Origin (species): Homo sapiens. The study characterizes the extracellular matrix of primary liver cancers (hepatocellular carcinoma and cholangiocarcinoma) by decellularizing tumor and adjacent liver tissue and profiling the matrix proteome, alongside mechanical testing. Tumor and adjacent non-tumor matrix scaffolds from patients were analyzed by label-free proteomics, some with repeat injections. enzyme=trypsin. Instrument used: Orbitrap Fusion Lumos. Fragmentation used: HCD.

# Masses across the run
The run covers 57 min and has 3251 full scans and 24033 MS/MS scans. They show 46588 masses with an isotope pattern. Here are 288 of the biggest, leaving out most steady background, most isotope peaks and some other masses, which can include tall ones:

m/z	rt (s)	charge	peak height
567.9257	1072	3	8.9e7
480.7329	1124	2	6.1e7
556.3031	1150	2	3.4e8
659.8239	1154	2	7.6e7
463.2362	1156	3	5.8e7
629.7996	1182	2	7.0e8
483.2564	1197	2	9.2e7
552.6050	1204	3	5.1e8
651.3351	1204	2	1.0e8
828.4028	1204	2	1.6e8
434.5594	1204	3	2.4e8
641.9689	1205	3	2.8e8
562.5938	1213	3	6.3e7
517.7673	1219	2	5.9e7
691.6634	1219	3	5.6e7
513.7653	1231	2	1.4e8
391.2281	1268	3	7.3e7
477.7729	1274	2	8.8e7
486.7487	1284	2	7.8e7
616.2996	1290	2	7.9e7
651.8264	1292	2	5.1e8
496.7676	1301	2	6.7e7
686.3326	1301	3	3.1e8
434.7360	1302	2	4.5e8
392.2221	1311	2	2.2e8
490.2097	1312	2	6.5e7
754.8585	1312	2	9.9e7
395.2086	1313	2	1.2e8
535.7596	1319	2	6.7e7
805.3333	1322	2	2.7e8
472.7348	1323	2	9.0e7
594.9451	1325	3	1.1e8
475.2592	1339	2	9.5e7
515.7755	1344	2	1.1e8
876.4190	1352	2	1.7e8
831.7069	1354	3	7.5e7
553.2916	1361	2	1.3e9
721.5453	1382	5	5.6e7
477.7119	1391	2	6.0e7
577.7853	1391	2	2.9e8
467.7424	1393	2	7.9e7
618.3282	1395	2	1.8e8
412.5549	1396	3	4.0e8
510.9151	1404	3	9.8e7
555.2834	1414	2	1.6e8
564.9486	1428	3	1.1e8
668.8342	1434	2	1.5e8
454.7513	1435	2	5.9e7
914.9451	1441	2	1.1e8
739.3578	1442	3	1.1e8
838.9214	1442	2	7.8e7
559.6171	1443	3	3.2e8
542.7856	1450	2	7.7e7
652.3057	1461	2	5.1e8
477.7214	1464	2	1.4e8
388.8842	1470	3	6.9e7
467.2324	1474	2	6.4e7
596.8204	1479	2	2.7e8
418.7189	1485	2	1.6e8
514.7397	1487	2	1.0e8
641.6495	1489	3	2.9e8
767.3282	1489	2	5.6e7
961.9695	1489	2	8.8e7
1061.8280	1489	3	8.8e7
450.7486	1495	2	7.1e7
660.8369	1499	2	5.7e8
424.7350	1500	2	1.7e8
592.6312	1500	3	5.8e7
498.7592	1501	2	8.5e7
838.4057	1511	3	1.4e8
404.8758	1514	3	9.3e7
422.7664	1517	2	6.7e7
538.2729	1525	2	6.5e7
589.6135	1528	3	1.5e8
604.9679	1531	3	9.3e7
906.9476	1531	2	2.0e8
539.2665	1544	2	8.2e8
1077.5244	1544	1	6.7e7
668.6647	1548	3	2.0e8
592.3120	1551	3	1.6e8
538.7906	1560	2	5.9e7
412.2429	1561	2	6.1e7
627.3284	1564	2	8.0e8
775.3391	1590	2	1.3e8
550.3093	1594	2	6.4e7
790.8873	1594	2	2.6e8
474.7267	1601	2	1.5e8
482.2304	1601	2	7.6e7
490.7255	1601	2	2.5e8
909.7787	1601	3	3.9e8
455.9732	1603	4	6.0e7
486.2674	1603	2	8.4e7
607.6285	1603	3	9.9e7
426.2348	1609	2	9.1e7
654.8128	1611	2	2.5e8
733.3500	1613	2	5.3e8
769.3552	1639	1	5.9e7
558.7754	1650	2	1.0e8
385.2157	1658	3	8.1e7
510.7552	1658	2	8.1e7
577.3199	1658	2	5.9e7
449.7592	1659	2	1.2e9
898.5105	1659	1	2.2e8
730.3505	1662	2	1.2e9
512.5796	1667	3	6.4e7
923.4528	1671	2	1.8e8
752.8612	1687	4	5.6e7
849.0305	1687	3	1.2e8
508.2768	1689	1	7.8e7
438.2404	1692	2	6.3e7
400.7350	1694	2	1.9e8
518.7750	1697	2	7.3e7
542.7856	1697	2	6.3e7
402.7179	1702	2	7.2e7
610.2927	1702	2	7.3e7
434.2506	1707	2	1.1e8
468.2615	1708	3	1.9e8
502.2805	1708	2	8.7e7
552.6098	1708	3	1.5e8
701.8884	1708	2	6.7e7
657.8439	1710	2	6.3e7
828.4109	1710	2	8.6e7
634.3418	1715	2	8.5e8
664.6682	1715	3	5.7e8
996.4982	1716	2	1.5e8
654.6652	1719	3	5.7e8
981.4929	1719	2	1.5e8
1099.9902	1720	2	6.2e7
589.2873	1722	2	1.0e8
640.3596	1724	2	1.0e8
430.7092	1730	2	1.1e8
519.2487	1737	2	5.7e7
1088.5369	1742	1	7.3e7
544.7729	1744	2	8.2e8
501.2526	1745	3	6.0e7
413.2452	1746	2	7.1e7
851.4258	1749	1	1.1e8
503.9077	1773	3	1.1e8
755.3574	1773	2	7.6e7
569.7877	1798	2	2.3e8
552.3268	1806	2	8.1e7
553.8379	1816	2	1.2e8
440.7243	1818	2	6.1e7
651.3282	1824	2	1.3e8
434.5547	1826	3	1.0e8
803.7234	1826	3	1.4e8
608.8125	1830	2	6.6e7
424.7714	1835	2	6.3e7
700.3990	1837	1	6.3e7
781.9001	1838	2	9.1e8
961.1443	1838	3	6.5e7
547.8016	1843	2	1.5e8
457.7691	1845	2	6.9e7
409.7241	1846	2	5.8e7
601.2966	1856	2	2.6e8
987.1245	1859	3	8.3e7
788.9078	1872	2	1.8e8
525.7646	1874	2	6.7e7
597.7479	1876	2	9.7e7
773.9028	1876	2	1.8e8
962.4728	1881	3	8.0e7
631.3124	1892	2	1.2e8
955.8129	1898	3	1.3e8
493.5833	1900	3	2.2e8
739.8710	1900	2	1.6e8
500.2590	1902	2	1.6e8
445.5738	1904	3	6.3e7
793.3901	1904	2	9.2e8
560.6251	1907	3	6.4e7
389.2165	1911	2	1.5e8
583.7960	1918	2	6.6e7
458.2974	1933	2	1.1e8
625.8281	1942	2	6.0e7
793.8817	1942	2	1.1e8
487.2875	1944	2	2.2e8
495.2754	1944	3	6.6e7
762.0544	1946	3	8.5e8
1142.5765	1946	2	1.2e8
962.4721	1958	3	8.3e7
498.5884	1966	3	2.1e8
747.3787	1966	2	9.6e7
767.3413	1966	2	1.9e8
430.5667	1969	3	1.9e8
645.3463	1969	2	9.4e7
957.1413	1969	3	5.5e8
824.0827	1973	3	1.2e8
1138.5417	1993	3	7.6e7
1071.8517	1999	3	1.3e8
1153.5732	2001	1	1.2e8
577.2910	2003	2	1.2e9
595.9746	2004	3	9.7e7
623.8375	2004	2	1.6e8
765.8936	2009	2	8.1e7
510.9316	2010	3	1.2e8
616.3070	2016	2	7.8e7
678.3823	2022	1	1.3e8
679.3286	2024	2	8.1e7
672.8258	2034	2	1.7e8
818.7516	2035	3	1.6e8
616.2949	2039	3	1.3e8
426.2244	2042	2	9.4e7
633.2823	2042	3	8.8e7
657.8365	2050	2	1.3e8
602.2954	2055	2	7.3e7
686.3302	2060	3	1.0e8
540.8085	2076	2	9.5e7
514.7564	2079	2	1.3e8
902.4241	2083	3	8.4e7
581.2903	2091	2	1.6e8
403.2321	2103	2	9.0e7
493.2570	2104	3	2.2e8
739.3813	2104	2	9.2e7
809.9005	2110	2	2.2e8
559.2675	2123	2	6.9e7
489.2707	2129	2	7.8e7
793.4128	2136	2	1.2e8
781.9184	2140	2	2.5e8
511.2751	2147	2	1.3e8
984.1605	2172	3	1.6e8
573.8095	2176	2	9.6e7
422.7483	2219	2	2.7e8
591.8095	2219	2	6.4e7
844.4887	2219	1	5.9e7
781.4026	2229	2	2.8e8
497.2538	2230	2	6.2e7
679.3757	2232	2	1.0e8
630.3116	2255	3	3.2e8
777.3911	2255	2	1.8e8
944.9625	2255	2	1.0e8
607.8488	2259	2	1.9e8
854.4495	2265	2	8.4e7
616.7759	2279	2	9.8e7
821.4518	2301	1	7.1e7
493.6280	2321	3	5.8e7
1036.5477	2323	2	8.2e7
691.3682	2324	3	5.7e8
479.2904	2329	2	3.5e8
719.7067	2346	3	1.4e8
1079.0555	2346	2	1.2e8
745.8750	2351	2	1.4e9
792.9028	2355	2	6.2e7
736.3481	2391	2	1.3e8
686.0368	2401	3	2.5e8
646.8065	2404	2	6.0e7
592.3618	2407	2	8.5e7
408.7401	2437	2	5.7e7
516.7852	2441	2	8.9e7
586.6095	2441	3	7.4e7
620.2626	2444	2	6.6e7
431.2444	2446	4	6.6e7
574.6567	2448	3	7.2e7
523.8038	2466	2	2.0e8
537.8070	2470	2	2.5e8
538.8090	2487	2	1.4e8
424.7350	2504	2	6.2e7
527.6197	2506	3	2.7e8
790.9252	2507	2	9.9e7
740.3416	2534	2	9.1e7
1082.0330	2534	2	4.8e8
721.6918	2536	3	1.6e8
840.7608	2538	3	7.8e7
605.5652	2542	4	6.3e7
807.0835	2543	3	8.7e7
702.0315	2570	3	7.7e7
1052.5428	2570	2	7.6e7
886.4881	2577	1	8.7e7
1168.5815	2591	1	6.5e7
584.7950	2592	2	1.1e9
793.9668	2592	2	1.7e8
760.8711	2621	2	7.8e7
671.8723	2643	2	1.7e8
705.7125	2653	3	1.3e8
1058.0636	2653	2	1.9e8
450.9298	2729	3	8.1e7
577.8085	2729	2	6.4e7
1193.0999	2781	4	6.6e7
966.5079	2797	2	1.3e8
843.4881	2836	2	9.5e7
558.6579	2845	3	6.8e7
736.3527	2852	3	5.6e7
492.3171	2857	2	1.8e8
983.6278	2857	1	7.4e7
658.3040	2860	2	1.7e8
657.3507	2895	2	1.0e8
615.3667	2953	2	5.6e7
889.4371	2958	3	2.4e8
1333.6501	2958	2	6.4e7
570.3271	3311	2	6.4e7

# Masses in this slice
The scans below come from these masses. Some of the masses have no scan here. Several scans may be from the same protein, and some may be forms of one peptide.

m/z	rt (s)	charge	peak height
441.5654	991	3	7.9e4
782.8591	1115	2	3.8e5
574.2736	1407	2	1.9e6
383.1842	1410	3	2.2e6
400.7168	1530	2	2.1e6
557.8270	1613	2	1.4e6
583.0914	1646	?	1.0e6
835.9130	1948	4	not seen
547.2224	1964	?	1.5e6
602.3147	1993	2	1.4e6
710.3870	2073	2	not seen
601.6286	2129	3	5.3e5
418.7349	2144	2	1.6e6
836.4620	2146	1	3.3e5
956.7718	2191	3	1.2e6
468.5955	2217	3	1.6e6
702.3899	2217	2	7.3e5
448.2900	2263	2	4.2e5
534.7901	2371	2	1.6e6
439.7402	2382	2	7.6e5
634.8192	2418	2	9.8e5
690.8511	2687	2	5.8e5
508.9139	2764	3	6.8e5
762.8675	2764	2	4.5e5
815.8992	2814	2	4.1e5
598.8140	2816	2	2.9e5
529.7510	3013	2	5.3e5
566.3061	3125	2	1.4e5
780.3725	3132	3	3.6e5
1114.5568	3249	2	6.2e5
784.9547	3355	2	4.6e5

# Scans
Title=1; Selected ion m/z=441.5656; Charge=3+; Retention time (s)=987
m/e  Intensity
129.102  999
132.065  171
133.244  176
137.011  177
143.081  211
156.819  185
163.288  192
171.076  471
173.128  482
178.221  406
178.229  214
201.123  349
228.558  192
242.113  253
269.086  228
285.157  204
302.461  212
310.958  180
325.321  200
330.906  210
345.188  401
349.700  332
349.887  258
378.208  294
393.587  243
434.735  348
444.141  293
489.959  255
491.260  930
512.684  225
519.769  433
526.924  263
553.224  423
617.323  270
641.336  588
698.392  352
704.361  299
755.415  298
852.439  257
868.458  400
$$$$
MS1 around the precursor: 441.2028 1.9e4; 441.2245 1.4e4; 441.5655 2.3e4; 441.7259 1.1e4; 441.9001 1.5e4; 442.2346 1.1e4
Interpretation: GVQGP[Oxidation]P[Oxidation]GPAGKP[Oxidation]GR
Confidence: 40%
Alternatives: another sequence or form (60%)
From: Collagen alpha-1(V) chain (COL5A1, P20908), if the peptide is right
Marked peaks: 129.102 a2 | 285.157 b3 | 345.188 y3 | 349.700 y7++ | 378.208 y8++ | 434.735 y9++ | 491.260 y10++ | 519.769 y11++ | 698.392 y7 | 755.415 y8 | 868.458 y9

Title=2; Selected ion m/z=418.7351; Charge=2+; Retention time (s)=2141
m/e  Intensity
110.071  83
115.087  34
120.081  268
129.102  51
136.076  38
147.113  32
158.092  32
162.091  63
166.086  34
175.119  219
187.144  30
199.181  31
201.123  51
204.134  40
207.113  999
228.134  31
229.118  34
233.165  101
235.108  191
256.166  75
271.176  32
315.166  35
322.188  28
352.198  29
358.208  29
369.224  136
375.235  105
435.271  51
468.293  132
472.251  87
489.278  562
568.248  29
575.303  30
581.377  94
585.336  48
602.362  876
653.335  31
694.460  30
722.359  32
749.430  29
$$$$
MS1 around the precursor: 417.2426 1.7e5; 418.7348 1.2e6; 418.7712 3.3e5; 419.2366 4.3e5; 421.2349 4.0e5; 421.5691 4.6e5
Interpretation: SFINSIR
Confidence: 99%
Alternatives: nothing close
From: Collagen alpha-6(VI) chain (COL6A6, A6NMZ7)
Marked peaks: 120.081 imm(F) | 158.092 y1-NH3 | 175.119 y1 | 201.123 internal SI | 207.113 a2 | 228.134 internal IN | 235.108 b2 | 271.176 y2-NH3 | 315.166 internal INS | 358.208 y3-NH3 | 375.235 y3 | 472.251 y4-NH3 | 489.278 y4 | 585.336 y5-NH3 | 602.362 y5 | 749.430 y6

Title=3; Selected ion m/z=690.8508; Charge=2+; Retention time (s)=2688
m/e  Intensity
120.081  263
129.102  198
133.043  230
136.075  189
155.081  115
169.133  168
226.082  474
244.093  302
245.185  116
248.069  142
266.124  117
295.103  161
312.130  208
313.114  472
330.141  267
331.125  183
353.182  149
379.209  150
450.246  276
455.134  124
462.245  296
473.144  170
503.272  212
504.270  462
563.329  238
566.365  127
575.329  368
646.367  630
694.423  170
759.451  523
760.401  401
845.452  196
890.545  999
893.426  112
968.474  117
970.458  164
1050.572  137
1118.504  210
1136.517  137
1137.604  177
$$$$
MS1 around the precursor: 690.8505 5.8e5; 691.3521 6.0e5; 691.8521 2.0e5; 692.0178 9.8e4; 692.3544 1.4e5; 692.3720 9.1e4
Interpretation: ENSC[Carbamidomethyl]PVGAHIAIL
Confidence: 99%
Alternatives: nothing close
From: Collagen alpha-6(VI) chain (COL6A6, A6NMZ7)
Marked peaks: 133.043 imm(C(cam)) | 226.082 b2-H2O | 244.093 b2 | 245.185 y2 | 266.124 internal GAH | 313.114 b3-H2O | 331.125 b3 | 379.209 internal GAHI | 462.245 internal PVGAH | 473.144 b4-H2O | 566.365 y5 | 575.329 internal PVGAHI | 694.423 y7 | 890.545 y9 | 1050.572 y10 | 1118.504 b11-H2O | 1136.517 b11 | 1137.604 y11

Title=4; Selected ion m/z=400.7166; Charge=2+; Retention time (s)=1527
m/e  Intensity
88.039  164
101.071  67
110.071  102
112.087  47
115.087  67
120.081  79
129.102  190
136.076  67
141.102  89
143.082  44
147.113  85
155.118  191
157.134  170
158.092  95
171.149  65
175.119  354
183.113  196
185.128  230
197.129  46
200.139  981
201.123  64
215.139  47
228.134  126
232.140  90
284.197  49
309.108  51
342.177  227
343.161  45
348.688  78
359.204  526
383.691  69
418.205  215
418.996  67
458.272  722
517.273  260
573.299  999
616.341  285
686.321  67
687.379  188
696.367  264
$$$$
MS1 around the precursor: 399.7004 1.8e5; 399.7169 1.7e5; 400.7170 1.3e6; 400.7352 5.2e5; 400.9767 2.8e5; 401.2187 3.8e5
Interpretation: NIDVPSR
Confidence: 90%
Alternatives: nothing close
From: Proteoglycan 4 (PRG4, Q92954)
Marked peaks: 88.039 imm(D) | 112.087 imm(R-NH3) | 158.092 y1-NH3 | 175.119 y1 | 197.129 internal VP | 200.139 a2 | 228.134 b2 | 342.177 y3-NH3 | 343.161 b3 | 359.204 y3 | 458.272 y4 | 573.299 y5

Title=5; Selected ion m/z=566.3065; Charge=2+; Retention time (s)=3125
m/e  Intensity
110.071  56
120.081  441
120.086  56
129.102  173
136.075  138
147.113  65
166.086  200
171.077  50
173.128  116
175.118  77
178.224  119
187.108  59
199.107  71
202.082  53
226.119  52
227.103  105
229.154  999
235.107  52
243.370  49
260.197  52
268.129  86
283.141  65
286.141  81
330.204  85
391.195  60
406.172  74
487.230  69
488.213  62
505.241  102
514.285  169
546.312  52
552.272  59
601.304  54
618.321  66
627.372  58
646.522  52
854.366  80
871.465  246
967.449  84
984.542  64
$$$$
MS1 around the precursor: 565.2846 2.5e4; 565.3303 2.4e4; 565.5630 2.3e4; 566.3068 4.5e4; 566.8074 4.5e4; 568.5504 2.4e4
Interpretation: NSFGVIPSTPL
Confidence: 99%
Alternatives: nothing close
From: AP-2 complex subunit beta (AP2B1, P63010)
Marked peaks: 120.081 imm(F) | 199.107 internal TP | 202.082 b2 | 229.154 y2 | 235.107 internal SF | 268.129 internal PST-H2O | 286.141 internal PST | 330.204 y3 | 391.195 internal SFGV | 406.172 b4 | 487.230 b5-H2O | 488.213 b5-NH3 | 505.241 b5 | 514.285 y5 | 601.304 b6-NH3 | 618.321 b6 | 627.372 y6

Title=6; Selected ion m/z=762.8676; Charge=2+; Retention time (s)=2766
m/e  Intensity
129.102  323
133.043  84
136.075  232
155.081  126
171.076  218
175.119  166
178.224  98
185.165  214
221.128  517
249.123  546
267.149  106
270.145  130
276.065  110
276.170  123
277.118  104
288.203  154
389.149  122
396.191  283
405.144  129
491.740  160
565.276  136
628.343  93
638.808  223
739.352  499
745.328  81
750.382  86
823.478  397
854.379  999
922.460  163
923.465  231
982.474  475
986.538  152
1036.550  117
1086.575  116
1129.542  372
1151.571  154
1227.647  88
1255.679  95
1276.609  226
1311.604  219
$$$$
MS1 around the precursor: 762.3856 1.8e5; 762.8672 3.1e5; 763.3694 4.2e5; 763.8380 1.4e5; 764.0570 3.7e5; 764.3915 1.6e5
Interpretation: TFFFKDSQYWR
Confidence: 99%
Alternatives: nothing close
From: Proteoglycan 4 (PRG4, Q92954)
Marked peaks: 136.075 imm(Y) | 175.119 y1 | 221.128 a2 | 249.123 b2 | 276.170 internal FK | 396.191 b3 | 491.740 y7++ | 565.276 y8++ | 638.808 y9++ | 739.352 y5 | 854.379 y6 | 982.474 y7 | 1129.542 y8 | 1276.609 y9

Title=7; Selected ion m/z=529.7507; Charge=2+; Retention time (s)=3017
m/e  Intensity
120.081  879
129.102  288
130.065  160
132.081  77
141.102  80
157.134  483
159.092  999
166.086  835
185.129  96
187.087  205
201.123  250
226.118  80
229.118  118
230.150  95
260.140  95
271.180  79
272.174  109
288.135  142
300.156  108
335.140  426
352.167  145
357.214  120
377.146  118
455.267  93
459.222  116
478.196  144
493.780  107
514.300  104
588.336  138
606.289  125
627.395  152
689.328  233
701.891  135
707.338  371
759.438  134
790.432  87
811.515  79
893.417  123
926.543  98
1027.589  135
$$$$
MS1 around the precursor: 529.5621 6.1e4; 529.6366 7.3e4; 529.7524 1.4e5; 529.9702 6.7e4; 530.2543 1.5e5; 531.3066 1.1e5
Interpretation: TKNDFTWF
Confidence: 99%
Alternatives: nothing close
From: Complement factor H (CFH, P08603)
Marked peaks: 120.081 imm(F) | 159.092 imm(W) | 166.086 y1 | 230.150 b2 | 260.140 internal TW-CO | 288.135 internal TW | 352.167 y2 | 377.146 internal NDF | 459.222 b4 | 478.196 internal NDFT | 606.289 b5 | 689.328 b6-H2O | 707.338 b6 | 893.417 b7

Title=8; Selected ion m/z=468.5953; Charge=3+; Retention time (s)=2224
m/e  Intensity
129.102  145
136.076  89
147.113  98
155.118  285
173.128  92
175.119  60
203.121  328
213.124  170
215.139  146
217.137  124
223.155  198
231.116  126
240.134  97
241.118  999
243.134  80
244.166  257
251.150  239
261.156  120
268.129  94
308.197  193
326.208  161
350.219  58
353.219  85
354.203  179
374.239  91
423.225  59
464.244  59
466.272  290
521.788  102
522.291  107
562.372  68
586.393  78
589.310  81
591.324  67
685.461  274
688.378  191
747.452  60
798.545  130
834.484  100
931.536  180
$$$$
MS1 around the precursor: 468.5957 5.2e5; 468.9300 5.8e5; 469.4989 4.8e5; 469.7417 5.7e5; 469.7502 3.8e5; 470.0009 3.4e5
Interpretation: VMIEPSGPIHVPK
Confidence: 99%
Alternatives: nothing close
From: Nephronectin (NPNT, Q6UXI9)
Marked peaks: 129.102 y1-H2O | 147.113 y1 | 203.121 a2 | 231.116 b2 | 244.166 y2 | 326.208 y3-NH3 | 350.219 internal IHV | 466.272 y9++ | 521.788 y10-H2O++ | 522.291 y10-H2O++ isotope | 589.310 internal PSGPIH | 747.452 y7 | 834.484 y8 | 931.536 y9

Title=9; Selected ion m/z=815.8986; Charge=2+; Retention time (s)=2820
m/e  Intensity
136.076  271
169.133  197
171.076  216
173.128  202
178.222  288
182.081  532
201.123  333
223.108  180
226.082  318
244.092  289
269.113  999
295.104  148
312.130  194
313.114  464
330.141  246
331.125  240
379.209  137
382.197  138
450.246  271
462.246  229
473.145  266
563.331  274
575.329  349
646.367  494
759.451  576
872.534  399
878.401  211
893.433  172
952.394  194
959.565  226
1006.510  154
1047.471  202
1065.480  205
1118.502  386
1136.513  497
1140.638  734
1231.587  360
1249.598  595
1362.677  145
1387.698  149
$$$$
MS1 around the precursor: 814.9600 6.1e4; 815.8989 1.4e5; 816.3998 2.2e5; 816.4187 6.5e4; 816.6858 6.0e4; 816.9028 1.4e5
Relative to scan 3, this peptide measures about 250.10 Da heavier. Recurring here: scan 3's b2, b3 and b11. Moved by the same mass: scan 3's y9 to 1140.638 (y11 here), y11 to 1387.698 (y13 here).
Interpretation: ENSC[Carbamidomethyl]PVGAHIAILSY
Confidence: 99%
Alternatives: nothing close
From: Collagen alpha-6(VI) chain (COL6A6, A6NMZ7)
Marked peaks: 136.076 imm(Y) | 173.128 internal LS-CO | 182.081 y1 | 201.123 internal LS | 226.082 b2-H2O | 244.092 b2 | 269.113 y2 | 313.114 b3-H2O | 331.125 b3 | 379.209 internal GAHI | 382.197 y3 | 462.246 internal PVGAH | 473.145 b4-H2O | 575.329 internal PVGAHI | 952.394 b9 | 1047.471 b10-H2O | 1065.480 b10 | 1118.502 b11-H2O | 1136.513 b11 | 1140.638 y11 | 1231.587 b12-H2O | 1249.598 b12 | 1362.677 b13 | 1387.698 y13

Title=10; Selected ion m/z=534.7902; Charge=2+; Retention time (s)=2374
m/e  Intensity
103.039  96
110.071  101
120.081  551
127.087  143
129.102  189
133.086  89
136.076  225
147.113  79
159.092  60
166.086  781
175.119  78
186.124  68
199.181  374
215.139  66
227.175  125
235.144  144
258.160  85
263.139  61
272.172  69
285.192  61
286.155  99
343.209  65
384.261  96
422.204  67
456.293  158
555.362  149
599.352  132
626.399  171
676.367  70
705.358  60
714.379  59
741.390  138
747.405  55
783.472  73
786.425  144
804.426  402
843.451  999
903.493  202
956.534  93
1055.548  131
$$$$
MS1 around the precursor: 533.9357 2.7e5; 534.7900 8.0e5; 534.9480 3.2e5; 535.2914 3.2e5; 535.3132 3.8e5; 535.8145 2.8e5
Interpretation: GKVVYEAGVF
Confidence: 99%
Alternatives: nothing close
From: Dihydropyrimidinase (DPYS, Q14117)
Marked peaks: 120.081 imm(F) | 136.076 imm(Y) | 166.086 y1 | 186.124 b2 | 285.192 b3 | 384.261 b4 | 676.367 b6 | 747.405 b7 | 804.426 b8 | 903.493 b9

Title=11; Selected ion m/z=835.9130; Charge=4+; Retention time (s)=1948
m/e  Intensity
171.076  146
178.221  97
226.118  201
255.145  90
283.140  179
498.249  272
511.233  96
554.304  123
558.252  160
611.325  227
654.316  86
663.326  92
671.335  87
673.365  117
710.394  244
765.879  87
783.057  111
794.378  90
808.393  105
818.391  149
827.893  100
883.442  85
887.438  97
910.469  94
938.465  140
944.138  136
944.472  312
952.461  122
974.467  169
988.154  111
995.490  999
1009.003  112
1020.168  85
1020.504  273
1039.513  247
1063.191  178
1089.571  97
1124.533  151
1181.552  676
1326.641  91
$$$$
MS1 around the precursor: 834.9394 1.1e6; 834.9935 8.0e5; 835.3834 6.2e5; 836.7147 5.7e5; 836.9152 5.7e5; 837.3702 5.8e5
Interpretation: unknown

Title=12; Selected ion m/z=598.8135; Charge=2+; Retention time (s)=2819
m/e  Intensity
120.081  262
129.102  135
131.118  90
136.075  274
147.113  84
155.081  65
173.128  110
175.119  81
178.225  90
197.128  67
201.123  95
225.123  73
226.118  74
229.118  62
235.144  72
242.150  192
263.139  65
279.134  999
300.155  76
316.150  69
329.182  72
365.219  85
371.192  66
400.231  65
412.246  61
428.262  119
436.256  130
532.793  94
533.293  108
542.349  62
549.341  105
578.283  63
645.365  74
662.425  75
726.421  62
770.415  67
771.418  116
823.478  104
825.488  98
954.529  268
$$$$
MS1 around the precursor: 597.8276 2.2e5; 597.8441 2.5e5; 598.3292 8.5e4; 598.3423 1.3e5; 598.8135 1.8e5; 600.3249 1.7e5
Interpretation: YVSEVVIGAPY
Confidence: 60%
Alternatives: another sequence or form (40%)
From: Ethanolamine-phosphate cytidylyltransferase (PCYT2, Q99447), if the peptide is right
Marked peaks: 136.075 imm(Y) | 226.118 internal GAP | 235.144 a2 | 242.150 internal IGA | 263.139 b2 | 279.134 y2 | 316.150 internal VSE | 578.283 b5

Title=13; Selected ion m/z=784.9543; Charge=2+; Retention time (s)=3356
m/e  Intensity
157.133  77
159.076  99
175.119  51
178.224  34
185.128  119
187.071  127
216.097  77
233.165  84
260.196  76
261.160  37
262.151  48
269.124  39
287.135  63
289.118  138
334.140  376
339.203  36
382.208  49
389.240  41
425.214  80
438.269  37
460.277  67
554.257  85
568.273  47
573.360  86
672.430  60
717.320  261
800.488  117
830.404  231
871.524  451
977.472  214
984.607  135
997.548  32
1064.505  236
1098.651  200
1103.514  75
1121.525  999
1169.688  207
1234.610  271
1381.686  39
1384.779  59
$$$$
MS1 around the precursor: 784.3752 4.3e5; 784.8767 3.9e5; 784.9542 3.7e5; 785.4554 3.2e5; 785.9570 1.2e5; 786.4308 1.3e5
Interpretation: LASQANIAQVLAELK
Confidence: 99%
Alternatives: nothing close
From: AP-2 complex subunit beta (AP2B1, P63010) (or a close relative)
Marked peaks: 157.133 a2 | 185.128 b2 | 260.196 y2 | 269.124 internal ASQ-H2O | 287.135 internal ASQ | 382.208 b4-H2O | 389.240 y3 | 460.277 y4 | 568.273 b6-NH3 | 573.360 y5 | 672.430 y6 | 800.488 y7 | 871.524 y8 | 984.607 y9 | 1098.651 y10 | 1169.688 y11 | 1384.779 y13
Another precursor seems to contribute: DAFLGSFLYEYSR, charge 2, m/z 784.38; its peaks: 175.119 y1 | 187.071 b2 | 262.151 y2 | 334.140 b3 | 425.214 y3 | 554.257 y4 | 717.320 y5 | 830.404 y6 | 977.472 y7 | 1064.505 y8 | 1121.525 y9 | 1234.610 y10 | 1381.686 y11

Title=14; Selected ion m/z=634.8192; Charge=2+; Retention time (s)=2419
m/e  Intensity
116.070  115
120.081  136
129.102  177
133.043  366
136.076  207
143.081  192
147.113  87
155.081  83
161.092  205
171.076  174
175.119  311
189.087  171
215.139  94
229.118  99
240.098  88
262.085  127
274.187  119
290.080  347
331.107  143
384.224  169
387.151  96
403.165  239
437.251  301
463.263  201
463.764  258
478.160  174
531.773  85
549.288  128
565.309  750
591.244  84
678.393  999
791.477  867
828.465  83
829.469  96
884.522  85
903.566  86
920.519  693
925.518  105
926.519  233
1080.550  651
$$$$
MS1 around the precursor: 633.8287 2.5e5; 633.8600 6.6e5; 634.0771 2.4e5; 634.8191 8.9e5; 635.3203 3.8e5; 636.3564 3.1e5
Interpretation: STC[Carbamidomethyl]ELIQYVR
Confidence: 99%
Alternatives: nothing close
From: Collagen alpha-6(VI) chain (COL6A6, A6NMZ7)
Marked peaks: 133.043 imm(C(cam)) | 136.076 imm(Y) | 161.092 a2 | 171.076 b2-H2O | 175.119 y1 | 189.087 b2 | 262.085 internal TC[Carbamidomethyl] | 274.187 y2 | 290.080 internal C[Carbamidomethyl]E | 331.107 b3-H2O | 403.165 internal C[Carbamidomethyl]EL | 437.251 y3 | 478.160 b4 | 531.773 y8-H2O++ | 565.309 y4 | 591.244 b5 | 678.393 y5 | 791.477 y6 | 920.519 y7 | 1080.550 y8

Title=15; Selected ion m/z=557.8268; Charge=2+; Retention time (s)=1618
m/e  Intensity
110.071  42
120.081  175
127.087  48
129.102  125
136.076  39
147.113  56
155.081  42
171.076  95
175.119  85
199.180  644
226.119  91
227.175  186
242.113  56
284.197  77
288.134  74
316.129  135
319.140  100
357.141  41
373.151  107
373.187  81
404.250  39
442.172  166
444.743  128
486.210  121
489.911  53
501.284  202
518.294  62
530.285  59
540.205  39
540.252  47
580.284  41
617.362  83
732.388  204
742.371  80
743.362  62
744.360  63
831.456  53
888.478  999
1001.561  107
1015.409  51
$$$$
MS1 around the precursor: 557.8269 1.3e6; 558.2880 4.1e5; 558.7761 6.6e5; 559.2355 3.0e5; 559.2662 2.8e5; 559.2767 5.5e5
Interpretation: IIGVDVNKEK
Confidence: 99%
Alternatives: nothing close
From: Alcohol dehydrogenase 6 (ADH6, P28332)
Marked peaks: 129.102 y1-H2O | 147.113 y1 | 199.180 a2 | 227.175 b2 | 284.197 b3 | 404.250 y3 | 444.743 y8++ | 501.284 y9++ | 518.294 y4 | 617.362 y5 | 732.388 y6 | 831.456 y7 | 888.478 y8 | 1001.561 y9

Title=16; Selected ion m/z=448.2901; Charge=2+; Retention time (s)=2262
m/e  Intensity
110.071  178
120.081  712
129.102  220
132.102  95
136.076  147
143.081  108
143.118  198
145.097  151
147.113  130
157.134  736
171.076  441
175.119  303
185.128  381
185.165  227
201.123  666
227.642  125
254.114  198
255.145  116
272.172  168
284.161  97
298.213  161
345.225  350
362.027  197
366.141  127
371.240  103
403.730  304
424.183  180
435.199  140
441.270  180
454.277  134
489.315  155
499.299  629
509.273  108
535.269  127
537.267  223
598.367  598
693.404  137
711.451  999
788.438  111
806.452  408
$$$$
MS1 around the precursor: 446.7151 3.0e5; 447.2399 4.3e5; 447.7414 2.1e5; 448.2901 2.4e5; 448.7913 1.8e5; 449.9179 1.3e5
Interpretation: AILVQVPR
Confidence: 99%
Alternatives: nothing close
From: Interleukin-17 receptor E-like protein (IL17REL, Q6ZVW7)
Marked peaks: 157.134 a2 | 175.119 y1 | 185.128 b2 | 255.145 y2-NH3 | 272.172 y2 | 298.213 b3 | 371.240 y3 | 499.299 y4 | 598.367 y5 | 711.451 y6

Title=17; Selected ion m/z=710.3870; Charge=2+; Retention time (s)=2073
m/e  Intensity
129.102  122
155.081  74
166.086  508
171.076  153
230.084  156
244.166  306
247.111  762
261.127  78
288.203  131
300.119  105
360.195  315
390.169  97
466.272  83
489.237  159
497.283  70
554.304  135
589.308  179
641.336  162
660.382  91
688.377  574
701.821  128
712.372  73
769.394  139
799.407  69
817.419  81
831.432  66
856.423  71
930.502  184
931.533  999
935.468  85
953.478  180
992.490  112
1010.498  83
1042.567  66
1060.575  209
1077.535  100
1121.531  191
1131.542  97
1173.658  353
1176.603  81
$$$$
Compared with scan 8, this peptide measures about 16.00 Da heavier. The peaks in common include that scan's y2, y9 and y9++. Shifted by that mass: scan 8's b2 to 247.111.
Interpretation: VM[Oxidation]IEPSGPIHVPK
Confidence: 90%
Alternatives: nothing close
From: Nephronectin (NPNT, Q6UXI9)
Marked peaks: 129.102 y1-H2O | 155.081 internal GP | 244.166 y2 | 247.111 b2 | 261.127 internal M[Oxidation]I | 360.195 b3 | 390.169 internal M[Oxidation]IE | 466.272 y9++ | 489.237 b4 | 589.308 internal PSGPIH | 931.533 y9 | 1042.567 y10-H2O | 1060.575 y10 | 1077.535 b10 | 1173.658 y11 | 1176.603 b11

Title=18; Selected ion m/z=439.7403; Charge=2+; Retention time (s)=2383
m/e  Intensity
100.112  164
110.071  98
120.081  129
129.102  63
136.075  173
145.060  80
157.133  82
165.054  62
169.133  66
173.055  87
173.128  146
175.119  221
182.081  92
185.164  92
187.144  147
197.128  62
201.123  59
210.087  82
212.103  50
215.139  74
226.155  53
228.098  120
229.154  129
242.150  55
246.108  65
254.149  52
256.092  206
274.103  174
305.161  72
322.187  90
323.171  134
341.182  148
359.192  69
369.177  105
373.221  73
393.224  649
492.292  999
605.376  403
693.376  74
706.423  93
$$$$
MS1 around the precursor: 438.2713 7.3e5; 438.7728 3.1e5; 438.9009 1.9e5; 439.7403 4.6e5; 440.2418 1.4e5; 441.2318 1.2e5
Interpretation: N[Deamidated]GTLVAFR
Confidence: 98%
Alternatives: nothing close
From: Proteoglycan 4 (PRG4, Q92954)
Marked peaks: 120.081 imm(F) | 145.060 a2 | 173.055 b2 | 175.119 y1 | 187.144 internal TL-CO | 197.128 internal TL-H2O | 215.139 internal TL | 246.108 a3 | 256.092 b3-H2O | 274.103 b3 | 305.161 y2-NH3 | 322.187 y2 | 369.177 b4-H2O | 373.221 y7-H2O++ | 393.224 y3 | 492.292 y4 | 605.376 y5 | 706.423 y6

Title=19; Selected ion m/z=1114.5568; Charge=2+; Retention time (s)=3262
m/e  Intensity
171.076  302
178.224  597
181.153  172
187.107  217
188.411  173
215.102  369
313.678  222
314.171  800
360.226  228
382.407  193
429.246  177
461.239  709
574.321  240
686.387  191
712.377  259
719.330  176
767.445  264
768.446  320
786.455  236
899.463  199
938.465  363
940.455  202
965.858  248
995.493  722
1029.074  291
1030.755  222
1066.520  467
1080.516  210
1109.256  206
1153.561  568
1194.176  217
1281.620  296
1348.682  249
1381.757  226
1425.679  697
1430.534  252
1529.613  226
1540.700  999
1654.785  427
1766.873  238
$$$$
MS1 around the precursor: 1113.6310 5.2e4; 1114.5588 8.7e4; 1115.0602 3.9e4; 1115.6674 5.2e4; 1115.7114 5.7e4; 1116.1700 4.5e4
Interpretation: no peptide assigned
A peptide near this m/z would explain some peaks: DVVFLIDGSQSAGPEFQYVR, charge 2, m/z 1114.06; its peaks: 215.102 b2 | 314.171 b3 | 461.239 b4 | 574.321 b5 | 712.377 y5 | 995.493 y8 | 1153.561 y10 | 1281.620 y11 | 1425.679 y13 | 1540.700 y14 | 1766.873 y16

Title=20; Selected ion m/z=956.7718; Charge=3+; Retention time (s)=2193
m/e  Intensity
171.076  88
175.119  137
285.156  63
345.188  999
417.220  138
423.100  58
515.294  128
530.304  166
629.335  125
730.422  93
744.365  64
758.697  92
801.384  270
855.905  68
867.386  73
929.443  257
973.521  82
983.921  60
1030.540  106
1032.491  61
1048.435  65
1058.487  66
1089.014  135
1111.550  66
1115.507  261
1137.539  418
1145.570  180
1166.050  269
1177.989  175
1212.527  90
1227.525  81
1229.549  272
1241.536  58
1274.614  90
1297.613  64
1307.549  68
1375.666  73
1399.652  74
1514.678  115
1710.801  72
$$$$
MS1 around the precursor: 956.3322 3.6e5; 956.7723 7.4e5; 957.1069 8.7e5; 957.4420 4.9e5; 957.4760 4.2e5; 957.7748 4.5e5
Interpretation: GLNGQEGEVGENGIDGLNGEQGDNGLP[Oxidation]GR
Confidence: 75%
Alternatives: another sequence or form (25%)
From: Collagen alpha-6(VI) chain (COL6A6, A6NMZ7), if the peptide is right
Marked peaks: 171.076 internal P[Oxidation]G | 175.119 y1 | 285.156 b3 | 345.188 y3 | 515.294 y5 | 629.335 y6 | 744.365 y7 | 801.384 y8 | 867.386 b9-NH3 | 929.443 y9 | 1058.487 y10 | 1115.507 y11 | 1212.527 y12-NH3 | 1229.549 y12 | 1241.536 b13 | 1399.652 y14 | 1514.678 y15

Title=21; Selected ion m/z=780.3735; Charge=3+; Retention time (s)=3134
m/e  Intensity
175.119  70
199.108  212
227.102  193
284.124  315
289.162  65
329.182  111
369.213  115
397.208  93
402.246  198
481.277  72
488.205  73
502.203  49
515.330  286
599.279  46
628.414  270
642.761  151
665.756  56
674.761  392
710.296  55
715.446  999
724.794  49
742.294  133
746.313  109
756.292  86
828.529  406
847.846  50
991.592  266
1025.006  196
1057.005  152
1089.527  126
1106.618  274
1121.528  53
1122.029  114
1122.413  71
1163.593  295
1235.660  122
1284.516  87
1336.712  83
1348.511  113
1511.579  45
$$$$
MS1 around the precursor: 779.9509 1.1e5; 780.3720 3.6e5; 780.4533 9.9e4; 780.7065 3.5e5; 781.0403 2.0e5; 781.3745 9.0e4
Interpretation: PESERM[Oxidation]PC[Carbamidomethyl]TEDYLSLILNR
Confidence: 95%
Alternatives: nothing close
From: Albumin (ALB, P02769, Bos taurus), a common contaminant
Marked peaks: 175.119 y1 | 199.108 a2 | 227.102 b2 | 289.162 y2 | 402.246 y3 | 502.203 b8++ | 515.330 y4 | 599.279 b5 | 628.414 y5 | 665.756 b11-H2O++ | 674.761 b11++ | 715.446 y6 | 746.313 b6 | 756.292 b12++ | 828.529 y7 | 991.592 y8 | 1025.006 y17-CH4SO++ | 1057.005 y17++ | 1089.527 y18-CH4SO++ | 1106.618 y9 | 1121.528 y18++ | 1122.029 y18++ isotope | 1235.660 y10 | 1284.516 b11-CH4SO | 1336.712 y11 | 1348.511 b11 | 1511.579 b12

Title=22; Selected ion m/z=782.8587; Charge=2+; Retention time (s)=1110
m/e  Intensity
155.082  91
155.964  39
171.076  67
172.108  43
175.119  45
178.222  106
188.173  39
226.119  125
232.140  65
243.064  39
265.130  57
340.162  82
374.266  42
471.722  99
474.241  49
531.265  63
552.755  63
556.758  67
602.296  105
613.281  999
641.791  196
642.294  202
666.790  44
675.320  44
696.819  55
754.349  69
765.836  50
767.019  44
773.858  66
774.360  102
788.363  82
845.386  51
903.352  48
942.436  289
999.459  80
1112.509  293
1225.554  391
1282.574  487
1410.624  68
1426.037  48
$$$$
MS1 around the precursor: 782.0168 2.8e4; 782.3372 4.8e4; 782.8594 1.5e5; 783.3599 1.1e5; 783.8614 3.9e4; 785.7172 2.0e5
Interpretation: GPQGP[Oxidation]P[Oxidation]GPGGEAGNQGR
Confidence: 90%
Alternatives: nothing close
From: Collagen alpha-6(VI) chain (COL6A6, A6NMZ7)
Marked peaks: 155.082 b2 | 171.076 internal GP[Oxidation] | 175.119 y1 | 226.119 internal PQ | 232.140 y2 | 265.130 b3-H2O | 340.162 b4 | 471.722 y10++ | 474.241 y4 | 531.265 y5 | 556.758 y12++ | 602.296 y6 | 613.281 y13++ | 641.791 y14++ | 642.294 y14++ isotope | 696.819 y15-H2O++ | 754.349 y16++ | 773.858 prec-H2O++ | 774.360 prec-H2O++ isotope | 788.363 y8 | 845.386 y9 | 942.436 y10 | 999.459 y11 | 1112.509 y12 | 1225.554 y13 | 1282.574 y14 | 1410.624 y15

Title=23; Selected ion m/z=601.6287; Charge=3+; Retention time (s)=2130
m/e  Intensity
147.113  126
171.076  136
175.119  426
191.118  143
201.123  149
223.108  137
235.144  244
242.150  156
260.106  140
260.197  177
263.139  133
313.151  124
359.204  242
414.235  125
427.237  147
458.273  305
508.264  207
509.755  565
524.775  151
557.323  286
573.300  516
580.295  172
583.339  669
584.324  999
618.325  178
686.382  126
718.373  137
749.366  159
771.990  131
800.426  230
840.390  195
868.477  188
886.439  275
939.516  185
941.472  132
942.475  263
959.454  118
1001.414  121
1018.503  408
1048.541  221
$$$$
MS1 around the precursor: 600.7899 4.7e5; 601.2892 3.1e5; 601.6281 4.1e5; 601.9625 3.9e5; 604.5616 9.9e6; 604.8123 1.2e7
Relative to scan 4, the neutral mass is about 1002.45 Da heavier. Shared peaks include scan 4's y1, y3, y4 and y5.
Interpretation: AFSKDQYYNIDVPSR
Confidence: 99%
Alternatives: nothing close
From: Proteoglycan 4 (PRG4, Q92954)
Marked peaks: 175.119 y1 | 191.118 a2 | 359.204 y3 | 458.273 y4 | 573.300 y5 | 686.382 y6 | 749.366 y12++ | 800.426 y7 | 840.390 b7

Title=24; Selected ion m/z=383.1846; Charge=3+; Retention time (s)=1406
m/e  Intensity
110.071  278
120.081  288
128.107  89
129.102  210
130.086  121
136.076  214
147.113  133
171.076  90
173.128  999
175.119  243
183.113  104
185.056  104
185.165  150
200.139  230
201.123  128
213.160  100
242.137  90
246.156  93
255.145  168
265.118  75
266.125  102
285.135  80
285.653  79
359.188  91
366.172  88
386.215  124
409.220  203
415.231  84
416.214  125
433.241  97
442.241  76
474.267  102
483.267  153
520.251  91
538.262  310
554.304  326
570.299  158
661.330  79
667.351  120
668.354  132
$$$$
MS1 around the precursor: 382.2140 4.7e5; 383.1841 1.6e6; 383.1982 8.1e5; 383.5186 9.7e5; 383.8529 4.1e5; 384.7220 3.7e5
Interpretation: SIDDFHQGTK
Confidence: 99%
Alternatives: nothing close
From: Dihydropyrimidinase (DPYS, Q14117)
Marked peaks: 110.071 imm(H) | 120.081 imm(F) | 129.102 y1-H2O | 130.086 y1-NH3 | 147.113 y1 | 173.128 a2 | 183.113 b2-H2O | 201.123 b2 | 266.125 internal HQ | 285.135 internal FH | 285.653 y5++ | 359.188 y6++ | 415.231 y4-H2O | 416.214 y4-NH3 | 433.241 y4 | 570.299 y5

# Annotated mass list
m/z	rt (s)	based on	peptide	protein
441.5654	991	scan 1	GVQGP[Oxidation]P[Oxidation]GPAGKP[Oxidation]GR (only a guess)	COL5A1, if the peptide is right
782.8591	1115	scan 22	GPQGP[Oxidation]P[Oxidation]GPGGEAGNQGR	COL6A6
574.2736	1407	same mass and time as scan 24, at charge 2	SIDDFHQGTK	DPYS
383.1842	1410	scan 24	SIDDFHQGTK	DPYS
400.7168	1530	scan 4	NIDVPSR	PRG4
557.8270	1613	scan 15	IIGVDVNKEK	ADH6
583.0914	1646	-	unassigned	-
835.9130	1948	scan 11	unassigned	-
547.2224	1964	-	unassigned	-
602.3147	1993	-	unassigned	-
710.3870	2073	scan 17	VM[Oxidation]IEPSGPIHVPK	NPNT
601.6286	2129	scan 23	AFSKDQYYNIDVPSR	PRG4
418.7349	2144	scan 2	SFINSIR	COL6A6
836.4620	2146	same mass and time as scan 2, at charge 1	SFINSIR	COL6A6
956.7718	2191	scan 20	GLNGQEGEVGENGIDGLNGEQGDNGLP[Oxidation]GR (uncertain)	COL6A6, if the peptide is right
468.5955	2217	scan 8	VMIEPSGPIHVPK	NPNT
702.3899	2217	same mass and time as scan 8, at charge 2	VMIEPSGPIHVPK	NPNT
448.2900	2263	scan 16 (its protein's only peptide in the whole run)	AILVQVPR	IL17REL (rests on one peptide)
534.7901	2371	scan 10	GKVVYEAGVF	DPYS
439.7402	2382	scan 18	N[Deamidated]GTLVAFR	PRG4
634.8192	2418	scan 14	STC[Carbamidomethyl]ELIQYVR	COL6A6
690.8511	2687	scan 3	ENSC[Carbamidomethyl]PVGAHIAIL	COL6A6
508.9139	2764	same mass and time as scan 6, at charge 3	TFFFKDSQYWR	PRG4
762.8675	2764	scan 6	TFFFKDSQYWR	PRG4
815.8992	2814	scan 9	ENSC[Carbamidomethyl]PVGAHIAILSY	COL6A6
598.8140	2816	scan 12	YVSEVVIGAPY (uncertain)	PCYT2, if the peptide is right
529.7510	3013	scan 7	TKNDFTWF	CFH
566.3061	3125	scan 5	NSFGVIPSTPL	AP2B1
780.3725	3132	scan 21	PESERM[Oxidation]PC[Carbamidomethyl]TEDYLSLILNR	ALB of Bos taurus, a contaminant
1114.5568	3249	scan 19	unassigned	-
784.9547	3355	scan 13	LASQANIAQVLAELK	AP2B1 (or a close relative)

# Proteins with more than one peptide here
- Scans 2, 3, 9, 14 and 22: 5 peptides of Collagen alpha-6(VI) chain (COL6A6, A6NMZ7). These scans cover residues 1603-1619, 1730-1739, 1791-1805 and 2161-2167 of its 2263 residues. Scan 20 may belong here too.
- Scans 4, 6, 18 and 23: 4 peptides of Proteoglycan 4 (PRG4, Q92954). These scans cover residues 1159-1166, 1208-1218 and 1369-1383 of its 1404 residues.
- Scans 5 and 13: 2 peptides of AP-2 complex subunit beta (AP2B1, P63010). These scans cover residues 345-359 and 760-770 of its 937 residues. 1 of the peptides could also come from a close relative.
- Scans 10 and 24: 2 peptides of Dihydropyrimidinase (DPYS, Q14117). These scans cover residues 79-88 and 444-453 of its 519 residues.